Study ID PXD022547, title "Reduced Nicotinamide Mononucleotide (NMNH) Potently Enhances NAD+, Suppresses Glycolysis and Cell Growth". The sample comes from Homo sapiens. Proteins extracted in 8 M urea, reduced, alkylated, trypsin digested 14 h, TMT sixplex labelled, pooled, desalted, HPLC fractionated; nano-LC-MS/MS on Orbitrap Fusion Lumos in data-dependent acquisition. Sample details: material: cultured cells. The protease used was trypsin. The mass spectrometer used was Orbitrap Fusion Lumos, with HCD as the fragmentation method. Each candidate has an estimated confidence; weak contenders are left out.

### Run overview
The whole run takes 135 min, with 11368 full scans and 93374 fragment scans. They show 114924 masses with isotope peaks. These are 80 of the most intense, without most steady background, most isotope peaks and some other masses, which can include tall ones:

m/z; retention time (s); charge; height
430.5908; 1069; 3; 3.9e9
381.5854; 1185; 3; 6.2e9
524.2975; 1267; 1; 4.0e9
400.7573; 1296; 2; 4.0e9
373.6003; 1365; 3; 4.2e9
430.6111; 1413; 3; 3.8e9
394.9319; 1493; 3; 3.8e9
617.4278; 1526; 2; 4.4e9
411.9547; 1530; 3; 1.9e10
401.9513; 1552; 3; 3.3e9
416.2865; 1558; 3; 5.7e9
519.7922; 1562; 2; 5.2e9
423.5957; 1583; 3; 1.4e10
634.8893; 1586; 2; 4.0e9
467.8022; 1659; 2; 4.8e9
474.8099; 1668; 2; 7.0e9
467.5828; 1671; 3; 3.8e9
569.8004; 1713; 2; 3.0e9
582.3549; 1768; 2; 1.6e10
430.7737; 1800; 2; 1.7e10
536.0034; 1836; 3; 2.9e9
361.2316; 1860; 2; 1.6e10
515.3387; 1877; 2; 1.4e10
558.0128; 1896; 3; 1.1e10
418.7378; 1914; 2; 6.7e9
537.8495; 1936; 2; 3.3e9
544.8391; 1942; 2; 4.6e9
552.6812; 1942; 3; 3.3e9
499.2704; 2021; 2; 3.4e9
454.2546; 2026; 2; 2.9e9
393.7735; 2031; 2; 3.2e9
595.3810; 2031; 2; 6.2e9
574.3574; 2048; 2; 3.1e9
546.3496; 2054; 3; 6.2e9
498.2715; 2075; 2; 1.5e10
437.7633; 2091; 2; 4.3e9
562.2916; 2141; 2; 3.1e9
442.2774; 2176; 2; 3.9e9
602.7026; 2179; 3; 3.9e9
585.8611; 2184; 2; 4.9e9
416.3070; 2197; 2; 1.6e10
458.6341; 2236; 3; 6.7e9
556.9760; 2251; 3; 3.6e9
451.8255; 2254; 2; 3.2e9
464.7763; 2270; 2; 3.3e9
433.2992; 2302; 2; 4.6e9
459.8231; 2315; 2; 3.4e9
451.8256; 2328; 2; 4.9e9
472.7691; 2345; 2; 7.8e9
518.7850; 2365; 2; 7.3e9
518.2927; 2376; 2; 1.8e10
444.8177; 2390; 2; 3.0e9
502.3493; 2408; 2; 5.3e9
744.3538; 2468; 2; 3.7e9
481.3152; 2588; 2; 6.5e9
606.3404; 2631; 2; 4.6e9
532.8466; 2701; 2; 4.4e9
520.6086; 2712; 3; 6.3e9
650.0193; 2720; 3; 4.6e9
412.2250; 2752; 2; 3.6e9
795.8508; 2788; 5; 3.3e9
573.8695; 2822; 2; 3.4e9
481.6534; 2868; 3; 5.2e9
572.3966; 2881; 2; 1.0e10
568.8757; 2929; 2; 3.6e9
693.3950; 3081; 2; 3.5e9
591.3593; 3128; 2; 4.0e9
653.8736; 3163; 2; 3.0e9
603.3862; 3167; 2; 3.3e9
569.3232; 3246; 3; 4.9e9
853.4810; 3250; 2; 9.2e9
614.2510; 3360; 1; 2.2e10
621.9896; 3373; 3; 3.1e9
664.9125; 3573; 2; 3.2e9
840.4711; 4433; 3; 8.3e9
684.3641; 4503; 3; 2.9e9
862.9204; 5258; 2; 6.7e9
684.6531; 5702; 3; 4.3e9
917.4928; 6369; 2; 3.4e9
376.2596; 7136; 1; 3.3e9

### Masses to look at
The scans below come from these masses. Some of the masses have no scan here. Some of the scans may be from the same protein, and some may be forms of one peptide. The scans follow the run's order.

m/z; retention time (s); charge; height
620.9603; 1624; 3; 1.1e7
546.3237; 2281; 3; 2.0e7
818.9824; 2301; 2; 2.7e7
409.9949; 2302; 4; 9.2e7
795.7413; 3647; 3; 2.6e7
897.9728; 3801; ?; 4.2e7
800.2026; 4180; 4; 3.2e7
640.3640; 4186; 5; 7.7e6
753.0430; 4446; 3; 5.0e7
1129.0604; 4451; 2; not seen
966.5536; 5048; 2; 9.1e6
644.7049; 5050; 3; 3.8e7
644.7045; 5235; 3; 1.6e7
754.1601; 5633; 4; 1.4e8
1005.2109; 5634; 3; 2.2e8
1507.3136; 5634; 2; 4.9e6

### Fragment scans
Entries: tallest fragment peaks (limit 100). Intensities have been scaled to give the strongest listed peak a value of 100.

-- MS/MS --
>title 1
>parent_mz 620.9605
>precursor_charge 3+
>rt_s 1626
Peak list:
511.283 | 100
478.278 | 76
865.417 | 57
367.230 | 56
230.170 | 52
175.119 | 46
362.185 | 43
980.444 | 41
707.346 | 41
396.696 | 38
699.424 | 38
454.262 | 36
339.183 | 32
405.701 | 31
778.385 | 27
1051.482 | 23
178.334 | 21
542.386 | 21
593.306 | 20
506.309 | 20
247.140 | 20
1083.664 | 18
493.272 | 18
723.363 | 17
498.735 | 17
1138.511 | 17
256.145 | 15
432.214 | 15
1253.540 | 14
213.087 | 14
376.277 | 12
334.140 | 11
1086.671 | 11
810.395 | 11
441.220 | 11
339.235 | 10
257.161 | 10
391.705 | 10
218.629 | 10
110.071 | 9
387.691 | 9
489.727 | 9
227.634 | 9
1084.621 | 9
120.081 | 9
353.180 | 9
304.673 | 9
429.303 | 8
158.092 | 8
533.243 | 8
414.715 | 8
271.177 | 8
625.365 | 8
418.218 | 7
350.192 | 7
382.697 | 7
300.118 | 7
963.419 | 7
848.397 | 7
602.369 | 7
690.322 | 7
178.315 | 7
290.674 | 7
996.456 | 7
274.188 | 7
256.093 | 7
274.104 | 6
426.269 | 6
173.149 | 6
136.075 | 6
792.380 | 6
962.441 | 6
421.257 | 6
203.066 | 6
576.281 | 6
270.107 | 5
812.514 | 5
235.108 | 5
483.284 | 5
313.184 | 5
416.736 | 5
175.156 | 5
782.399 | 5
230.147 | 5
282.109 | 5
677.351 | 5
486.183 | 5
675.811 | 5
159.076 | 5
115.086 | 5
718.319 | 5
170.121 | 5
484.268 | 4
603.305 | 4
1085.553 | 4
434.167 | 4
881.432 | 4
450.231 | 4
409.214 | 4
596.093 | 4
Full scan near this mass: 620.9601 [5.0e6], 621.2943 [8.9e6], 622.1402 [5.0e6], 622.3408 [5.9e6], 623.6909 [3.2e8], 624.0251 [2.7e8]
Suggested sequence: (tmt)-HSGPN(deam)SADSANDGFVR (confidence 0.99)
Source protein: Heterogeneous nuclear ribonucleoprotein F (HNRNPF, P52597)
Fragment assignments:
imm. H 110.071
imm. F 120.081
y1-NH3 158.092
int SA 159.076
y1 175.119
int N(deam)S 203.066
int PN(deam) 213.087
b2-H2O(2+) 218.629
b2(2+) 227.634
tag ion 230.170
b3-H2O(2+) 247.140
int N(deam)SA-H2O 256.093
b3(2+) 256.145
y2-NH3 257.161
int GPN(deam) 270.107
int N(deam)SA 274.104
y2 274.188
int PN(deam)S-H2O 282.109
int PN(deam)S 300.118
b4(2+) 304.673
a1 339.235
b5-H2O(2+) 353.180
b5(2+) 362.185
b1 367.230
b6-H2O(2+) 396.696
b6(2+) 405.701
y3 421.257
a2 426.269
b7-H2O(2+) 432.214
int NDGF 434.167
b7(2+) 441.220
b2 454.262
y4 478.278
a3 483.284
int PN(deam)SAD 486.183
b8-H2O(2+) 489.727
b3-H2O 493.272
b8(2+) 498.735
b3 511.283
b9-H2O(2+) 533.243
y5-NH3 576.281
y5 593.306
y6-NH3 690.322
y6 707.346
b5 723.363
y7 778.385
a6 782.399
b6-H2O 792.380
b6 810.395
y8-NH3 848.397
y8 865.417
b7 881.432
y9-H2O 962.441
y9-NH3 963.419
y9 980.444
b8 996.456
y10 1051.482
y11 1138.511
y12 1253.540

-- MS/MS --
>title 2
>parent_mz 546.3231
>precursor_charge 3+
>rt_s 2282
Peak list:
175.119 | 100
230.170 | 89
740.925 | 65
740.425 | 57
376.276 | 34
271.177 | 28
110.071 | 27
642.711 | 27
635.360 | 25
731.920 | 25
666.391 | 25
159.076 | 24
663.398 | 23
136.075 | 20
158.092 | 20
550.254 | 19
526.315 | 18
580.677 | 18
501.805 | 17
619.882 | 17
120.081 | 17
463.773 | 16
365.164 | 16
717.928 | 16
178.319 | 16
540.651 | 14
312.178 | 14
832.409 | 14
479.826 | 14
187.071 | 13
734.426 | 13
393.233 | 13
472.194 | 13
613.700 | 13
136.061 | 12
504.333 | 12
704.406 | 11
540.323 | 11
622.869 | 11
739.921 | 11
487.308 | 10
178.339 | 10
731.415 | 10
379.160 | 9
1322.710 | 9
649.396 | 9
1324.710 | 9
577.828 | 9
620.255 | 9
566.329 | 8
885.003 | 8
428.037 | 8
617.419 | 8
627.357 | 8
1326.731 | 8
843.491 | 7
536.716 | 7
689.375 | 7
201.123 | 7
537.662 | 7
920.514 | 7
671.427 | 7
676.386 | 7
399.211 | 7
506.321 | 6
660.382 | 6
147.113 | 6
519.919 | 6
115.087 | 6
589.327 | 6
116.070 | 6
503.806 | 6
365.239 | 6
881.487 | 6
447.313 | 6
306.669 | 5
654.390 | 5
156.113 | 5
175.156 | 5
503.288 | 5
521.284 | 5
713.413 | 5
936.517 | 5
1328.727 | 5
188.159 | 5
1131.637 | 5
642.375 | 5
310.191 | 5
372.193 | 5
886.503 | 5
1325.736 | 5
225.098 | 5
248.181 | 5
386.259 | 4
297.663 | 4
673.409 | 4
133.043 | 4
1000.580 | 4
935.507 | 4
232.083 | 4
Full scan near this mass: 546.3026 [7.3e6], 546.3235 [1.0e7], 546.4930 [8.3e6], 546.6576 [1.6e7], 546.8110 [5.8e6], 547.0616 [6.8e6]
Suggested sequence: (tmt)-YIEVFK(tmt)SHR (confidence 0.99)
Source protein: Heterogeneous nuclear ribonucleoprotein F (HNRNPF, P52597)
Fragment assignments:
imm. H 110.071
imm. F 120.081
imm. Y 136.075
y1-NH3 158.092
y1 175.119
tag ion 230.170
y2 312.178
a1 365.239
b1 393.233
y3 399.211
y6(2+) 501.805
b2 506.321
prec-H2O(3+) 540.323
prec-NH3(3+) 540.651
y7(2+) 566.329
b6(2+) 619.882
y8(2+) 622.869
b3 635.360
b7-H2O(2+) 654.390
b7(2+) 663.398
b8(2+) 731.920
b4 734.426
b5 881.487
y5-NH3 886.503
y7 1131.637

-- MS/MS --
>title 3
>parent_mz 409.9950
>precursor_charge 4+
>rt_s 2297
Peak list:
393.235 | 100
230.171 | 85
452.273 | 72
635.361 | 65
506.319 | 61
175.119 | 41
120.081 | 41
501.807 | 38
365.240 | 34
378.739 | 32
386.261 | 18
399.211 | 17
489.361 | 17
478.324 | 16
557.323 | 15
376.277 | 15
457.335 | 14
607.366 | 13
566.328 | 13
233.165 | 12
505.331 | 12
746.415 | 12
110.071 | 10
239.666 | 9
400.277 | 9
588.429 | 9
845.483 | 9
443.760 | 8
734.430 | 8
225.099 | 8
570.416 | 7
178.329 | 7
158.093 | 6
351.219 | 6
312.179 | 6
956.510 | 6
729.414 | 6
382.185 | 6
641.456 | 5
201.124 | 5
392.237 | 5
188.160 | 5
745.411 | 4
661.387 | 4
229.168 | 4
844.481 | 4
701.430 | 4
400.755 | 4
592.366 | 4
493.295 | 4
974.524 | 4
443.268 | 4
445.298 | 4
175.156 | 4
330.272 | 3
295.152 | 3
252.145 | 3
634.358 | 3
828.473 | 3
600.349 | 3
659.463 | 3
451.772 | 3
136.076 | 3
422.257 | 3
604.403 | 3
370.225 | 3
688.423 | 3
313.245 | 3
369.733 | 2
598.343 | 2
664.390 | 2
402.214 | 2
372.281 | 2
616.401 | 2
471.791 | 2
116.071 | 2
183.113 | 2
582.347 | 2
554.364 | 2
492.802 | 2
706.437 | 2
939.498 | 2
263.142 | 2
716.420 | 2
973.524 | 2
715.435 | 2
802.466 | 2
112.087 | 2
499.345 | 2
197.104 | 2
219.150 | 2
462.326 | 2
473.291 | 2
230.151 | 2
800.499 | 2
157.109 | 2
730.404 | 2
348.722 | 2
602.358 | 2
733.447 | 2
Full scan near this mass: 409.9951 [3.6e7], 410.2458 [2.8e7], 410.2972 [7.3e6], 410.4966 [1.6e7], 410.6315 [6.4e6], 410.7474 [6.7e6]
Same neutral mass as scan 2, at another charge and at about the same time. The peaks in common include that scan's b2, b3, b4, y1, y2, y3, y6(2+) and y7(2+).
Suggested sequence: (tmt)-YIEVFK(tmt)SHR (confidence 0.99)
Source protein: Heterogeneous nuclear ribonucleoprotein F (HNRNPF, P52597)
Fragment assignments:
imm. H 110.071
imm. R-NH3 112.087
imm. F 120.081
imm. Y 136.076
y1-H2O 157.109
y1-NH3 158.093
y1 175.119
int SH-CO 197.104
int SH 225.099
tag ion 230.171
y2-NH3 295.152
y2 312.179
a1 365.240
y4-H2O(2+) 369.733
y4-NH3(2+) 370.225
y4(2+) 378.739
y3-NH3 382.185
b1 393.235
y3 399.211
y5-H2O(2+) 443.268
y5-NH3(2+) 443.760
int K(tmt)S 445.298
y5(2+) 452.273
a2 478.324
y6-H2O(2+) 492.802
y6-NH3(2+) 493.295
y6(2+) 501.807
int FK(tmt) 505.331
b2 506.319
y7-H2O(2+) 557.323
y7(2+) 566.328
int FK(tmt)S 592.366
int VFK(tmt) 604.403
a3 607.366
b3 635.361
a4 706.437
b4-H2O 716.420
int EVFK(tmt) 733.447
b4 734.430

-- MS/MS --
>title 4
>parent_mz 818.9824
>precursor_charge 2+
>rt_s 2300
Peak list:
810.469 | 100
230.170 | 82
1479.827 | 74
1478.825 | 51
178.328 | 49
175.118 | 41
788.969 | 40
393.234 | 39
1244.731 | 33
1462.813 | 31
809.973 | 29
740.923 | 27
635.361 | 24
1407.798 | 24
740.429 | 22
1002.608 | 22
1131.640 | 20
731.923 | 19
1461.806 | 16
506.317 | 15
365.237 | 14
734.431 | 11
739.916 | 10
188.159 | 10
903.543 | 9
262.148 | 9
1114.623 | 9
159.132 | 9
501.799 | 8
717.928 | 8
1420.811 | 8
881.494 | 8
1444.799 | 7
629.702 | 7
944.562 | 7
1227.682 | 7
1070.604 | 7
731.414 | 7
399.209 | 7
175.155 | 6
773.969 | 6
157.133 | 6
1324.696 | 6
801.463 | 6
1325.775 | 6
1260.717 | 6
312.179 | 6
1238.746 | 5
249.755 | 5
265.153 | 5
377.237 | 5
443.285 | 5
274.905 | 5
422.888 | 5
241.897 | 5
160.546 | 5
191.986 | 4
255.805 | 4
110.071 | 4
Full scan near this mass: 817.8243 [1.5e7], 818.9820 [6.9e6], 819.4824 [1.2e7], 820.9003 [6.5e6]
The same neutral mass as scan 3, at another charge and at about the same time. The peaks in common include that scan's b1, b2, b3, b4, y1, y2, y3 and y6(2+).
Suggested sequence: (tmt)-YIEVFK(tmt)SHR (confidence 0.99)
Source protein: Heterogeneous nuclear ribonucleoprotein F (HNRNPF, P52597)
Fragment assignments:
imm. H 110.071
y1 175.118
tag ion 230.170
y2 312.179
a1 365.237
b1 393.234
y3 399.209
y6(2+) 501.799
b2 506.317
b3 635.361
b8(2+) 731.923
b4 734.431
prec-H2O(2+) 809.973
prec-NH3(2+) 810.469
b5 881.494
y5 903.543
y6 1002.608
y7-NH3 1114.623
y7 1131.640
y8-NH3 1227.682
b6 1238.746
y8 1244.731
b7 1325.775

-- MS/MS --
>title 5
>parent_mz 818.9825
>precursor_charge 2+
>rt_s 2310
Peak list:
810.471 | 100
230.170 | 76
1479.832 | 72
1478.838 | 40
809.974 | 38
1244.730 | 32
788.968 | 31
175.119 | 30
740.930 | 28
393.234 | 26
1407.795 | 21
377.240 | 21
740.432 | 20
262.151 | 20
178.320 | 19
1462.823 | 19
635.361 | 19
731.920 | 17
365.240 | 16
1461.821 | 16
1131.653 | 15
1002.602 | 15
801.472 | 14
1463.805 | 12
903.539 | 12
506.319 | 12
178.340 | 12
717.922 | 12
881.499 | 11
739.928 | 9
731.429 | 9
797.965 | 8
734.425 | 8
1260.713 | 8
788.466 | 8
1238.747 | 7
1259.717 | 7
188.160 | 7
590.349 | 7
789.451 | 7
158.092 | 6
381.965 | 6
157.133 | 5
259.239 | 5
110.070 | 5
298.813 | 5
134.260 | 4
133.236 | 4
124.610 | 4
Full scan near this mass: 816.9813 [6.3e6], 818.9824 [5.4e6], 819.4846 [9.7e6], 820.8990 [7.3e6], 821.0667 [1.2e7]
Same precursor as scan 4 and at about the same time. Recurring here: scan 4's b5, b6, b8(2+), y1, y5, y6, y7 and y8.
Suggested sequence: (tmt)-YIEVFK(tmt)SHR (confidence 0.99)
Source protein: Heterogeneous nuclear ribonucleoprotein F (HNRNPF, P52597)
Fragment assignments:
imm. H 110.070
y1-NH3 158.092
y1 175.119
tag ion 230.170
a1 365.240
b1 393.234
b2 506.319
b3 635.361
b8(2+) 731.920
b4 734.425
prec-H2O(2+) 809.974
prec-NH3(2+) 810.471
b5 881.499
y5 903.539
y6 1002.602
y7 1131.653
b6 1238.747
y8 1244.730
b8 1462.823

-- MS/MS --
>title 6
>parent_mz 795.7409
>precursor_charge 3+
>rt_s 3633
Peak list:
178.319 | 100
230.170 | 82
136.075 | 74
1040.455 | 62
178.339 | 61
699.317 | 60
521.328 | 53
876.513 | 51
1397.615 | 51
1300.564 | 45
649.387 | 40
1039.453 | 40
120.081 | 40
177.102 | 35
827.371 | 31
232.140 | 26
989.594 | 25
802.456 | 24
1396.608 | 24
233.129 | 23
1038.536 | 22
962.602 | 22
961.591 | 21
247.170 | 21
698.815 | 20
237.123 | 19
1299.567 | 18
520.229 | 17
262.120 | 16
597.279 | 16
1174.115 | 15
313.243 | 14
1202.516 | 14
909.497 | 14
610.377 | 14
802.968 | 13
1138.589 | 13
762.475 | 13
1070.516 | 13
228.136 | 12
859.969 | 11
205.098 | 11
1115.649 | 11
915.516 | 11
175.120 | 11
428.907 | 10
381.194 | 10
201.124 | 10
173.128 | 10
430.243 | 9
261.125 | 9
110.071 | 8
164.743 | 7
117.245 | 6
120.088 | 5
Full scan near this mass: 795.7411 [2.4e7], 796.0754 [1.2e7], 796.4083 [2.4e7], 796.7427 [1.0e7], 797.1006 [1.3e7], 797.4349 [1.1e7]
Suggested sequence: K(tmt)YQLNLPPYPDTEC(cam)VYR (confidence 0.99)
Source protein: NAD(P)H-hydrate epimerase (NAXE, Q8NCW5)
Fragment assignments:
imm. Y 136.075
y1 175.120
tag ion 230.170
b5-NH3(2+) 430.243
y8(2+) 520.229
b2 521.328
y4 597.279
b3 649.387
y11(2+) 698.815
b4 762.475
y6 827.371
b5 876.513
b6 989.594
y8 1039.453
y9 1202.516
y10 1299.567
y11 1396.608

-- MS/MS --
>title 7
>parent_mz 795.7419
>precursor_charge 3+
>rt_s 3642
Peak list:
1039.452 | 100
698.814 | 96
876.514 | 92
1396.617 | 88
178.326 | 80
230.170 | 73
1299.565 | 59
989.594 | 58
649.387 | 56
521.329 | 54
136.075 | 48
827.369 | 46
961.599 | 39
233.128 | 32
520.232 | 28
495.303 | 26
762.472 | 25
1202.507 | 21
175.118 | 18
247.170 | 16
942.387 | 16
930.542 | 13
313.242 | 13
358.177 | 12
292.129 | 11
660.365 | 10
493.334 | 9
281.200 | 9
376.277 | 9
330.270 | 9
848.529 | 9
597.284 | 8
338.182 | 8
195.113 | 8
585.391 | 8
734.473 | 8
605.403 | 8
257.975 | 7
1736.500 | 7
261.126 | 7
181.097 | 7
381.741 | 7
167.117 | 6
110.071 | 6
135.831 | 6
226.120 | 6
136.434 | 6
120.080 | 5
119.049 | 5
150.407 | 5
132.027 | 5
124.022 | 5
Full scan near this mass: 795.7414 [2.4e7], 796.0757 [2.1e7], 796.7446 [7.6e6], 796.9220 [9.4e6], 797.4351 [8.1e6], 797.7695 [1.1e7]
The same precursor as scan 6 and at about the same time. Recurring here: that scan's y4, y6, y8, y8(2+), y9, y10, y11 and y11(2+).
Suggested sequence: K(tmt)YQLNLPPYPDTEC(cam)VYR (confidence 0.99)
Source protein: NAD(P)H-hydrate epimerase (NAXE, Q8NCW5)
Fragment assignments:
imm. Y 136.075
int PP-CO 167.117
y1 175.118
int PP 195.113
tag ion 230.170
int YQ 292.129
a1 330.270
y2 338.182
int PPY 358.177
b4(2+) 381.741
a2 493.334
b6(2+) 495.303
y8(2+) 520.232
b2 521.329
y4 597.284
b3 649.387
y11(2+) 698.814
a4 734.473
b4 762.472
y6 827.369
b5 876.514
y7 942.387
a6 961.599
b6 989.594
y8 1039.452
y9 1202.507
y10 1299.565
y11 1396.617

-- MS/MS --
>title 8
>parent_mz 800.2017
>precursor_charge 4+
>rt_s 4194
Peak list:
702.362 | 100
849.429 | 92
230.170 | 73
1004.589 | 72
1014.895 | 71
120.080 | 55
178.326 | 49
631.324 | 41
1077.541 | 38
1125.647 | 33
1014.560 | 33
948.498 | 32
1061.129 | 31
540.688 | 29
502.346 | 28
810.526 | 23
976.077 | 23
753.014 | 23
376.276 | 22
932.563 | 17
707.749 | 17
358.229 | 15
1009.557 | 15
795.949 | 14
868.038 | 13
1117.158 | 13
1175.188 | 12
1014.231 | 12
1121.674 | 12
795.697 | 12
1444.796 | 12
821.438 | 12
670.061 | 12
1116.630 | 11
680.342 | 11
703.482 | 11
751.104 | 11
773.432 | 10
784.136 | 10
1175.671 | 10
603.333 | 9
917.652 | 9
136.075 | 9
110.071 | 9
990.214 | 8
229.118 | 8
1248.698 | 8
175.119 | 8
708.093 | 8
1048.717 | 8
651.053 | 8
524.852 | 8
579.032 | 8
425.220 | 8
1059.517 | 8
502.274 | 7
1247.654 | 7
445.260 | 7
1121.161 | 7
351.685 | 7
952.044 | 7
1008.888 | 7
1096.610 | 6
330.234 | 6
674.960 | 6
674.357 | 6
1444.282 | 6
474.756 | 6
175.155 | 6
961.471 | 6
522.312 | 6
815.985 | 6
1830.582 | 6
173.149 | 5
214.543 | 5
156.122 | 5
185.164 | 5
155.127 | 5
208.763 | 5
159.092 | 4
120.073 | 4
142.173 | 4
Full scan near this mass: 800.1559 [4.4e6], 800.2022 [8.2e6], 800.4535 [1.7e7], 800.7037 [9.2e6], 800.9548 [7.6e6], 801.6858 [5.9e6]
Suggested sequence: (tmt)-QSGEAFVELGSEDDVK(tmt)MALK(tmt)K(tmt) (confidence 0.99)
Source protein: Heterogeneous nuclear ribonucleoprotein F (HNRNPF, P52597)
Fragment assignments:
imm. F 120.080
int VE 229.118
tag ion 230.170
a1 330.234
b1 358.229
y1 376.276
b2 445.260
y7(3+) 502.346
y5(2+) 524.852
y8(3+) 540.688
y9(3+) 579.032
a4 603.333
b4 631.324
y11(3+) 651.053
y12(3+) 670.061
b5 702.362
y6(2+) 703.482
y13(3+) 707.749
y7(2+) 753.014
prec-H2O(4+) 795.697
prec-NH3(4+) 795.949
y8(2+) 810.526
a6 821.438
b6 849.429
y9(2+) 868.038
y4 917.652
y10(2+) 932.563
b7 948.498
y11(2+) 976.077
y12(2+) 1004.589
y13(2+) 1061.129
b8 1077.541
y14(2+) 1125.647
y15(2+) 1175.188
b10 1247.654

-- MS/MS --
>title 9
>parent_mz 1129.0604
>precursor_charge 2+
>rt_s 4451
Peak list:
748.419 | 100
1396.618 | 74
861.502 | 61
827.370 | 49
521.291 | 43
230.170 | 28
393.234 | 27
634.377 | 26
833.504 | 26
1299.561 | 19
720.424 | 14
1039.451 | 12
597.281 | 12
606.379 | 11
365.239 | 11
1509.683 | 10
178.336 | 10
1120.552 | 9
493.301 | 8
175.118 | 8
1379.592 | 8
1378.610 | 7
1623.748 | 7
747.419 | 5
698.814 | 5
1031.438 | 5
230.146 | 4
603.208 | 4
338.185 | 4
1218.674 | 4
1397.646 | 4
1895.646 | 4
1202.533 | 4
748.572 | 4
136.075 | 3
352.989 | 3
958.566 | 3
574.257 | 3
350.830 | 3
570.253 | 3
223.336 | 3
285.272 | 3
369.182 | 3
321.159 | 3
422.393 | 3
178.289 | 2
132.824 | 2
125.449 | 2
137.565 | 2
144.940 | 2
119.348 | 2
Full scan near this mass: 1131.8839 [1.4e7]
Relative to scan 6, this peptide measures about 128.09 Da lighter. Shared peaks include that scan's y1, y4, y6, y8, y10, y11 and y11(2+). Moved by the same mass: that scan's b2 to 393.234 (b1 here), b3 to 521.291 (b2 here), b4 to 634.377 (b3 here), b5 to 748.419 (b4 here), b6 to 861.502 (b5 here).
Suggested sequence: (tmt)-YQLNLPPYPDTEC(cam)VYR (confidence 0.99)
Source protein: NAD(P)H-hydrate epimerase (NAXE, Q8NCW5)
Fragment assignments:
imm. Y 136.075
y1 175.118
tag ion 230.170
y2-NH3 321.159
y2 338.185
a1 365.239
b1 393.234
a2 493.301
b2 521.291
int PPYPD 570.253
y4 597.281
int PDTEC(cam) 603.208
a3 606.379
b3 634.377
y11(2+) 698.814
a4 720.424
b4 748.419
y6 827.370
a5 833.504
b5 861.502
b6 958.566
y8 1039.451
prec-NH3(2+) 1120.552
b8 1218.674
y10 1299.561
y11-H2O 1378.610
y11-NH3 1379.592
y11 1396.618
y13 1623.748

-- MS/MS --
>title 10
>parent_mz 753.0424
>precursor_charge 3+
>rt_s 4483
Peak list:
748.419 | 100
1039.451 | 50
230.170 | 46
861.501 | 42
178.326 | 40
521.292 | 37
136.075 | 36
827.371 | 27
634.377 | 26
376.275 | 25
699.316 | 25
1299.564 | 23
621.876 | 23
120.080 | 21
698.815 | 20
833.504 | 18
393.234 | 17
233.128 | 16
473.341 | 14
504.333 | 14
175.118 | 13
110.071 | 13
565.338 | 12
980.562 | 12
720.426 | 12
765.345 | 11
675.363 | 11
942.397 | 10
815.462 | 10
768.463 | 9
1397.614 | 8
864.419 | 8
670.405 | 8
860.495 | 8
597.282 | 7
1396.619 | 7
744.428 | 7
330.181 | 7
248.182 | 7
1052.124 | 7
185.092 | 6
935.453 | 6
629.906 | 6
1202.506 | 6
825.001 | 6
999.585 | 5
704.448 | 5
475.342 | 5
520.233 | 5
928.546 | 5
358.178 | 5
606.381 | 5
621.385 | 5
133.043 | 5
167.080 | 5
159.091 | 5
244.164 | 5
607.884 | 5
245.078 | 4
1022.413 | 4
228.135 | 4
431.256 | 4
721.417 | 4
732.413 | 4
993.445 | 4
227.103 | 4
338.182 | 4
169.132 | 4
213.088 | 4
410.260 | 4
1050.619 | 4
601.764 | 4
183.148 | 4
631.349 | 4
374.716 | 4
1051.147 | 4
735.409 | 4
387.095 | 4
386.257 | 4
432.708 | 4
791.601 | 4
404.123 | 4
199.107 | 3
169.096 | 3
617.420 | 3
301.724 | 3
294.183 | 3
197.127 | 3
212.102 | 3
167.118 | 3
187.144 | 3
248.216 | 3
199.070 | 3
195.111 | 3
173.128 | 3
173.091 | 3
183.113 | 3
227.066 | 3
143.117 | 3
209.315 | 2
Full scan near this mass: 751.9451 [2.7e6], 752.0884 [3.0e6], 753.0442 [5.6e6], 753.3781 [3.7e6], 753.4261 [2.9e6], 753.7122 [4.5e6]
Same neutral mass as scan 9, in a different charge state. The peaks in common include scan 9's y1, y2, y4, y6, y8, y10, y11 and y11(2+).
Suggested sequence: (tmt)-YQLNLPPYPDTEC(cam)VYR (confidence 0.99)
Source protein: NAD(P)H-hydrate epimerase (NAXE, Q8NCW5)
Fragment assignments:
imm. C(cam) 133.043
imm. Y 136.075
int PP-CO 167.118
y1 175.118
int PD-CO 185.092
int PP 195.111
int PD 213.088
int LN 228.135
tag ion 230.170
y2 338.182
int PPY 358.178
b1 393.234
y8(2+) 520.233
b2 521.292
y4 597.282
y9(2+) 601.764
a3 606.381
b3 634.377
y11(2+) 698.815
y11(2+) iso1 699.316
a4 720.426
b4 748.419
y6 827.371
a5 833.504
b5 861.501
y7 942.397
y8-NH3 1022.413
y8 1039.451
y9 1202.506
y10 1299.564
y11 1396.619
y11 iso1 1397.614

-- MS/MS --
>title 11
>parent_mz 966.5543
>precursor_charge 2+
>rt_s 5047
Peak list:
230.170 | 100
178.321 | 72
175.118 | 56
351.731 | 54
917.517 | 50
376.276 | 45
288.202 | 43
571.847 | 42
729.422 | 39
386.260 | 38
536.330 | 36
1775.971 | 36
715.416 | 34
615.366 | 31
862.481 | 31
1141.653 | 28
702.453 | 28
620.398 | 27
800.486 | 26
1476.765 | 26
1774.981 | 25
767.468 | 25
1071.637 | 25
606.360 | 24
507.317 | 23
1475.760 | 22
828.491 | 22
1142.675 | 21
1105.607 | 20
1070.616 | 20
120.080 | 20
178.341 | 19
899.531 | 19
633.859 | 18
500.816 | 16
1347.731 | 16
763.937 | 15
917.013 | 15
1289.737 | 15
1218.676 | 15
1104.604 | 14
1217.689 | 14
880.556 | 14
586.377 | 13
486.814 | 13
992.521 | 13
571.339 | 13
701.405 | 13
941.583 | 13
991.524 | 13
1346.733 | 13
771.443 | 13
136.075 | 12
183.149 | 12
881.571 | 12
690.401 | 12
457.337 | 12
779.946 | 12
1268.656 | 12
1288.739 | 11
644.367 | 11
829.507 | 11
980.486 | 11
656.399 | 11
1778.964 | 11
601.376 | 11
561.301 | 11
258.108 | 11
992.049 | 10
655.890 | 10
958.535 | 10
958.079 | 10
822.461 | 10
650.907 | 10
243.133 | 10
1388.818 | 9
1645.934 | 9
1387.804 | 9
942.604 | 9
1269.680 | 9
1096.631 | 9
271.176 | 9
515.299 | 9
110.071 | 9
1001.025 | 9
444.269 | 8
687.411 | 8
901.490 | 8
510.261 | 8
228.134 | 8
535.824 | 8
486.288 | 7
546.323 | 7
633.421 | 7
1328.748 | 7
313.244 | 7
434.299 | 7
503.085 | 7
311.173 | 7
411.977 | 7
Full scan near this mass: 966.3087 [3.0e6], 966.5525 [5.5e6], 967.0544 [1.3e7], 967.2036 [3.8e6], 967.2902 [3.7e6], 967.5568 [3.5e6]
Suggested sequence: VK(tmt)EEIIEAFVQELR (confidence 0.99)
Source protein: Vasodilator-stimulated phosphoprotein (VASP, P50552)
Fragment assignments:
imm. F 120.080
y1 175.118
tag ion 230.170
y2-NH3 271.176
y2 288.202
b2 457.337
b7(2+) 535.824
b8(2+) 571.339
b3 586.377
y5 644.367
b4 715.416
b5 828.491
y7 862.481
y13(2+) 917.013
b6 941.583
y8 991.524
y8 iso1 992.521
b7 1070.616
y9 1104.604
b8 1141.653
y10 1217.689
b9 1288.739
b9 iso1 1289.737
y11 1346.733
y11 iso1 1347.731
b10 1387.804
b10 iso1 1388.818
y12 1475.760
y12 iso1 1476.765

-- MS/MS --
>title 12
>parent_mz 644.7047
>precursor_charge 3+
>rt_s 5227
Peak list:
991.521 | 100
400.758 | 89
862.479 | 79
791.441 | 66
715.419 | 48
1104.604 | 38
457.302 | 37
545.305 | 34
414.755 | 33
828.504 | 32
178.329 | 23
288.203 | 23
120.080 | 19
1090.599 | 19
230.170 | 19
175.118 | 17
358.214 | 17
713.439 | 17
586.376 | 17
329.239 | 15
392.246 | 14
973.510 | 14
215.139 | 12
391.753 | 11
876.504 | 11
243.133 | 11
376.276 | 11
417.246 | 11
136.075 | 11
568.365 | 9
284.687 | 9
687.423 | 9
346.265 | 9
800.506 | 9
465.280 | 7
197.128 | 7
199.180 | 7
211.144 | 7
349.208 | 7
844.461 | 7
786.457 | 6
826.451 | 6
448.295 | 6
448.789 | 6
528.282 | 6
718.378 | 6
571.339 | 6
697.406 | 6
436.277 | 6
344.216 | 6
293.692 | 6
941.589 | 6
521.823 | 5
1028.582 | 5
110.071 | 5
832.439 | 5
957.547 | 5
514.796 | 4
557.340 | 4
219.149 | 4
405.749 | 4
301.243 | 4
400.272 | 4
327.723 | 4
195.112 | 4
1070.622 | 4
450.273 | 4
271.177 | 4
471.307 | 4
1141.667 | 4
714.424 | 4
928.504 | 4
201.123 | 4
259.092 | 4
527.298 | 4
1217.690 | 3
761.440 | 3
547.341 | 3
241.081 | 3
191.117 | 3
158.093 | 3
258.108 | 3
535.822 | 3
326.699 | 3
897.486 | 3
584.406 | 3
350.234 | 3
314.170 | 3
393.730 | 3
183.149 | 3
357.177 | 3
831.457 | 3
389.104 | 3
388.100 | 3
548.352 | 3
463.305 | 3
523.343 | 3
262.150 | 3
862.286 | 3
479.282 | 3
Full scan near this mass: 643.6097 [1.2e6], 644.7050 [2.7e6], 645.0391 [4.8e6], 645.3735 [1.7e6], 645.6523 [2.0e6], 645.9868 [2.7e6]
Same neutral mass as scan 11, in a different charge state, but 3 min later. Recurring here: scan 11's b8, b8(2+), y1, y2, y7, y8, y9 and y10.
Suggested sequence: VK(tmt)EEIIEAFVQELR (confidence 0.98)
Source protein: Vasodilator-stimulated phosphoprotein (VASP, P50552)
Fragment assignments:
imm. F 120.080
y1-NH3 158.093
y1 175.118
int EI-CO 215.139
tag ion 230.170
int EE-H2O 241.081
int EI 243.133
int QE 258.108
int EE 259.092
y2-NH3 271.177
b3-H2O(2+) 284.687
y2 288.203
b3(2+) 293.692
int IEA 314.170
b4-H2O(2+) 349.208
int VQE 357.177
b4(2+) 358.214
b5-H2O(2+) 405.749
b5(2+) 414.755
y3 417.246
y4-H2O 527.298
y4-NH3 528.282
b7(2+) 535.822
y4 545.305
b3-H2O 568.365
b8(2+) 571.339
b3 586.376
a4 687.423
b4-H2O 697.406
b4 715.419
y6 791.441
a5 800.506
b5 828.504
y7-H2O 844.461
y7 862.479
b6 941.589
y8-H2O 973.510
y8 991.521
b7 1070.622
y9 1104.604
b8 1141.667
y10 1217.690

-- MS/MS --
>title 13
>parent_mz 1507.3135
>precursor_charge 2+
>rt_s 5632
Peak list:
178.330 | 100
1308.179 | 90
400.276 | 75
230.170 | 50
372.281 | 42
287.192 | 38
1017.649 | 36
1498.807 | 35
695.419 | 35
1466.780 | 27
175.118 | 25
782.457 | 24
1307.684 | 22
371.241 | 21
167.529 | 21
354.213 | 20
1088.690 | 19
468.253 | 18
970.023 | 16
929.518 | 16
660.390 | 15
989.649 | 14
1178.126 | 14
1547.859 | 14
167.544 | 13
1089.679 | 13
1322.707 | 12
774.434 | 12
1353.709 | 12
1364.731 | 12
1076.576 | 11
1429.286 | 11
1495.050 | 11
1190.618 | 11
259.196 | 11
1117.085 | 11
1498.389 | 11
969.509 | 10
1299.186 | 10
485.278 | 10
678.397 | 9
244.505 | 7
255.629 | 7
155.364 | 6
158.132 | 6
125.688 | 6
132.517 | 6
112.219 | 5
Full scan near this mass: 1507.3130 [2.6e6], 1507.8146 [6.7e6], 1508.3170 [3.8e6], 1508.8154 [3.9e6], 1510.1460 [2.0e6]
Suggested sequence: (tmt)-GLPYK(tmt)ATENDIYNFFSPLNPVR (confidence 0.99)
Source protein: Heterogeneous nuclear ribonucleoprotein F (HNRNPF, P52597)
Fragment assignments:
y1 175.118
tag ion 230.170
a1 259.196
b1 287.192
y3-NH3 354.213
y3 371.241
a2 372.281
b2 400.276
y4-NH3 468.253
y4 485.278
b4 660.390
y6-NH3 678.397
y6 695.419
y7 782.457
y8 929.518
b13(2+) 969.509
a5 989.649
b5 1017.649
y9 1076.576
b6 1088.690
y10 1190.618
y20-NH3(2+) 1299.186
y20(2+) 1307.684
y11 1353.709
y12 1466.780
prec-NH3(2+) 1498.807
b10 1547.859

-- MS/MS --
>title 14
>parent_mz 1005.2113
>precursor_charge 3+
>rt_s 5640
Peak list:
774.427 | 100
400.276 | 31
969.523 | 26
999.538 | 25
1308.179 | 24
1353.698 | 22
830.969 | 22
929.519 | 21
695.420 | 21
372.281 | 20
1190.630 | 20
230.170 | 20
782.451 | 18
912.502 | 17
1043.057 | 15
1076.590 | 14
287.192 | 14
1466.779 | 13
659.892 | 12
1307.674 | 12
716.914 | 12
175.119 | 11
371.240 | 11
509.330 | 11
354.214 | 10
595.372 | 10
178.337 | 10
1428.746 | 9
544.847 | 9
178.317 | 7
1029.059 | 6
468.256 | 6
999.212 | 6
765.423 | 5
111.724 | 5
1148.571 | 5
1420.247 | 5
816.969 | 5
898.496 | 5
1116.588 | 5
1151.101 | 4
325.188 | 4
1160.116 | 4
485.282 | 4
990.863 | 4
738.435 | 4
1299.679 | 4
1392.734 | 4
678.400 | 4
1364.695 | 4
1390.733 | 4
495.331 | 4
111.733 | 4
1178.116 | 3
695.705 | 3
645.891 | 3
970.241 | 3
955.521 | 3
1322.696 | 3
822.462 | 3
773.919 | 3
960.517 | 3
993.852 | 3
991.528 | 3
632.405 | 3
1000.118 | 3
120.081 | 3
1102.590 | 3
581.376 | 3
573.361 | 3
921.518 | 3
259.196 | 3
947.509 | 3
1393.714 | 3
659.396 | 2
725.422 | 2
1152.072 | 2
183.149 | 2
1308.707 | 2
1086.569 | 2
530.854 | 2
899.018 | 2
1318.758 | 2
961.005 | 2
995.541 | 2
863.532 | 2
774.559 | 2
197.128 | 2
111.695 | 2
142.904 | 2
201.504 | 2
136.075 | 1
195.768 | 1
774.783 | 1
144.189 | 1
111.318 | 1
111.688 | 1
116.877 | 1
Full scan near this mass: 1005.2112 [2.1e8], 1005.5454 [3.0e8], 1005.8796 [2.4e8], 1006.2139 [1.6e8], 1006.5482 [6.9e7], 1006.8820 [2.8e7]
Same neutral mass as scan 13, in a different charge state and at about the same time. Shared peaks include scan 13's y6, y7, y8, y9, y10, y11, y12 and y20(2+).
Suggested sequence: (tmt)-GLPYK(tmt)ATENDIYNFFSPLNPVR (confidence 0.99)
Source protein: Heterogeneous nuclear ribonucleoprotein F (HNRNPF, P52597)
Fragment assignments:
imm. F 120.081
imm. Y 136.075
y1 175.119
int PV 197.128
tag ion 230.170
a1 259.196
b1 287.192
int PLN 325.188
y3-NH3 354.214
y3 371.240
a2 372.281
b2 400.276
y4-NH3 468.256
y4 485.282
b5(2+) 509.330
b6(2+) 544.847
b7(2+) 595.372
int K(tmt)ATE 659.396
b8(2+) 659.892
y6-NH3 678.400
y6 695.420
b9(2+) 716.914
y7-NH3 765.423
b10(2+) 774.427
y7 782.451
b11-NH3(2+) 822.462
b11(2+) 830.969
b12(2+) 912.502
y8 929.519
b13-H2O(2+) 960.517
b13-NH3(2+) 961.005
b13(2+) 969.523
prec-H2O(3+) 999.212
prec-NH3(3+) 999.538
b14(2+) 1043.057
y9 1076.590
b15(2+) 1116.588
b16-H2O(2+) 1151.101
b16(2+) 1160.116
y10 1190.630
y20(2+) 1307.674
y20(2+) iso1 1308.179
y11 1353.698
b21(2+) 1420.247
y12 1466.779

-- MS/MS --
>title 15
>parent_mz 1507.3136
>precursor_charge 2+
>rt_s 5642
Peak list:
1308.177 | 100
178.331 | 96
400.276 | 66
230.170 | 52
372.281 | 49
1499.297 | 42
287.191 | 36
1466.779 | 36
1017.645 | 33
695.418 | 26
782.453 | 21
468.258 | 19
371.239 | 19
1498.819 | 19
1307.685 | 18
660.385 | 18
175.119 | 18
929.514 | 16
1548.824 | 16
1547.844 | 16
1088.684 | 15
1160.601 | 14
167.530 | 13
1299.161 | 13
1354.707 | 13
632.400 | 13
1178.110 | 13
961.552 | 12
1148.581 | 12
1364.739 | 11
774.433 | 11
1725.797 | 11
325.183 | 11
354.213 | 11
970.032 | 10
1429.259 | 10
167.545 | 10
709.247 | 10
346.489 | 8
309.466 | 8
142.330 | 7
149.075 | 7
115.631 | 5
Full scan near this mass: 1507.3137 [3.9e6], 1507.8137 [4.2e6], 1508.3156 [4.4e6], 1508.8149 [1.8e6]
The same precursor as scan 13 and at about the same time. The peaks in common include that scan's b10, y1, y3, y6, y7, y8, y12 and y20(2+).
Suggested sequence: (tmt)-GLPYK(tmt)ATENDIYNFFSPLNPVR (confidence 0.99)
Source protein: Heterogeneous nuclear ribonucleoprotein F (HNRNPF, P52597)
Fragment assignments:
y1 175.119
tag ion 230.170
b1 287.191
y3-NH3 354.213
y3 371.239
a2 372.281
b2 400.276
y4-NH3 468.258
a4 632.400
b4 660.385
y6 695.418
y7 782.453
y8 929.514
b5 1017.645
b6 1088.684
y20-NH3(2+) 1299.161
y20(2+) 1307.685
y12 1466.779
b10 1547.844

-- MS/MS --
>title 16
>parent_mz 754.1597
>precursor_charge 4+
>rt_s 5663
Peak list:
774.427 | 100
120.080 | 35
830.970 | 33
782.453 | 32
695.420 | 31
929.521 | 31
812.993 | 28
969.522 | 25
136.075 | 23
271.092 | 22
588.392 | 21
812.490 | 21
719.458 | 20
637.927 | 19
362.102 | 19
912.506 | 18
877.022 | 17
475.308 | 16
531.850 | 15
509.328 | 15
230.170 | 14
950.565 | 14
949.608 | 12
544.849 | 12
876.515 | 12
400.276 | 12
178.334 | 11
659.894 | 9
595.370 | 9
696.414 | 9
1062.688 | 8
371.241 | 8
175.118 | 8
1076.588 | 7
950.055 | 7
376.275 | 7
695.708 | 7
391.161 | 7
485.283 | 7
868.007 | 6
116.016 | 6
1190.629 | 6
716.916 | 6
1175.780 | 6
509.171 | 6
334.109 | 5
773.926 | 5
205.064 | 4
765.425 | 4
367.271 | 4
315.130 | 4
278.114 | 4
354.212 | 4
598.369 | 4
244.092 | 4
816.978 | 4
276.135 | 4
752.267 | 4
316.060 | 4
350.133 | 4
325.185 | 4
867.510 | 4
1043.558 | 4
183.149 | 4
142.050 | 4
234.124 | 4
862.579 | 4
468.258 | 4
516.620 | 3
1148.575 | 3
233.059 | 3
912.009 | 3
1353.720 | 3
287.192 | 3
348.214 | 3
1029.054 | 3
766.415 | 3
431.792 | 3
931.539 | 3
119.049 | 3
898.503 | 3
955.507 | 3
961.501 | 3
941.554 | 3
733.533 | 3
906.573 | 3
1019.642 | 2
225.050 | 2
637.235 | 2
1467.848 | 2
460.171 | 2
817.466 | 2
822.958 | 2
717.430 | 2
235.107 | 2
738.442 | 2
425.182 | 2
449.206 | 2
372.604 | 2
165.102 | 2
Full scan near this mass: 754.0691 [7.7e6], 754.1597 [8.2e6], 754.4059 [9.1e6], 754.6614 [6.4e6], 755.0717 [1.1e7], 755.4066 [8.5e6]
Same neutral mass as scan 14, in a different charge state and at about the same time. The peaks in common include scan 14's y1, y3, y4, y6, y7, y8, y9 and y10.
Suggested sequence: (tmt)-GLPYK(tmt)ATENDIYNFFSPLNPVR (confidence 0.99)
Source protein: Heterogeneous nuclear ribonucleoprotein F (HNRNPF, P52597)
Fragment assignments:
imm. F 120.080
imm. Y 136.075
y1 175.118
tag ion 230.170
int FS 235.107
int EN 244.092
int YN 278.114
b1 287.192
int PLN 325.185
y6(2+) 348.214
y3-NH3 354.212
y3 371.241
b2 400.276
int YNF 425.182
int TEND 460.171
y4-NH3 468.258
y4 485.283
b5(2+) 509.328
b6(2+) 544.849
b7(2+) 595.370
y5 598.369
b8(2+) 659.894
y6 695.420
b9(2+) 716.916
y7-NH3 765.425
b10(2+) 774.427
y7 782.453
b11(2+) 830.970
b12(2+) 912.506
y8 929.521
b13(2+) 969.522
y9 1076.588
y10 1190.629

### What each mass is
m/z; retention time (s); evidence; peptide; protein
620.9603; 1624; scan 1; (tmt)-HSGPN(deam)SADSANDGFVR; HNRNPF
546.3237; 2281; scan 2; (tmt)-YIEVFK(tmt)SHR; HNRNPF
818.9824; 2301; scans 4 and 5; (tmt)-YIEVFK(tmt)SHR; HNRNPF
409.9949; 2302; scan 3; (tmt)-YIEVFK(tmt)SHR; HNRNPF
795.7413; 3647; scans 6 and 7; K(tmt)YQLNLPPYPDTEC(cam)VYR; NAXE
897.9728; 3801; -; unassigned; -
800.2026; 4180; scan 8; (tmt)-QSGEAFVELGSEDDVK(tmt)MALK(tmt)K(tmt); HNRNPF
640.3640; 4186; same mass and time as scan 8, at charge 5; (tmt)-QSGEAFVELGSEDDVK(tmt)MALK(tmt)K(tmt); HNRNPF
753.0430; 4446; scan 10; (tmt)-YQLNLPPYPDTEC(cam)VYR; NAXE
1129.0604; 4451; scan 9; (tmt)-YQLNLPPYPDTEC(cam)VYR; NAXE
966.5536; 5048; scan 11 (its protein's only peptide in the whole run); VK(tmt)EEIIEAFVQELR; VASP (rests on one peptide)
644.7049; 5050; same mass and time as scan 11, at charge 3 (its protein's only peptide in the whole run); VK(tmt)EEIIEAFVQELR; VASP (rests on one peptide)
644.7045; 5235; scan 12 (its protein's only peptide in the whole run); VK(tmt)EEIIEAFVQELR; VASP (rests on one peptide)
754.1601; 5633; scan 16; (tmt)-GLPYK(tmt)ATENDIYNFFSPLNPVR; HNRNPF
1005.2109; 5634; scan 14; (tmt)-GLPYK(tmt)ATENDIYNFFSPLNPVR; HNRNPF
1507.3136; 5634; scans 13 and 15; (tmt)-GLPYK(tmt)ATENDIYNFFSPLNPVR; HNRNPF

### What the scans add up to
- Scans 1, 2, 3, 4, 5, 8, 13, 14, 15 and 16: 4 peptides of Heterogeneous nuclear ribonucleoprotein F (HNRNPF, P52597). These scans cover residues 53-73, 82-90, 99-114 and 295-316 of its 415 residues.
- Scans 6, 7, 9 and 10: 2 peptides of NAD(P)H-hydrate epimerase (NAXE, Q8NCW5). These scans cover residues 270-286 of its 288 residues.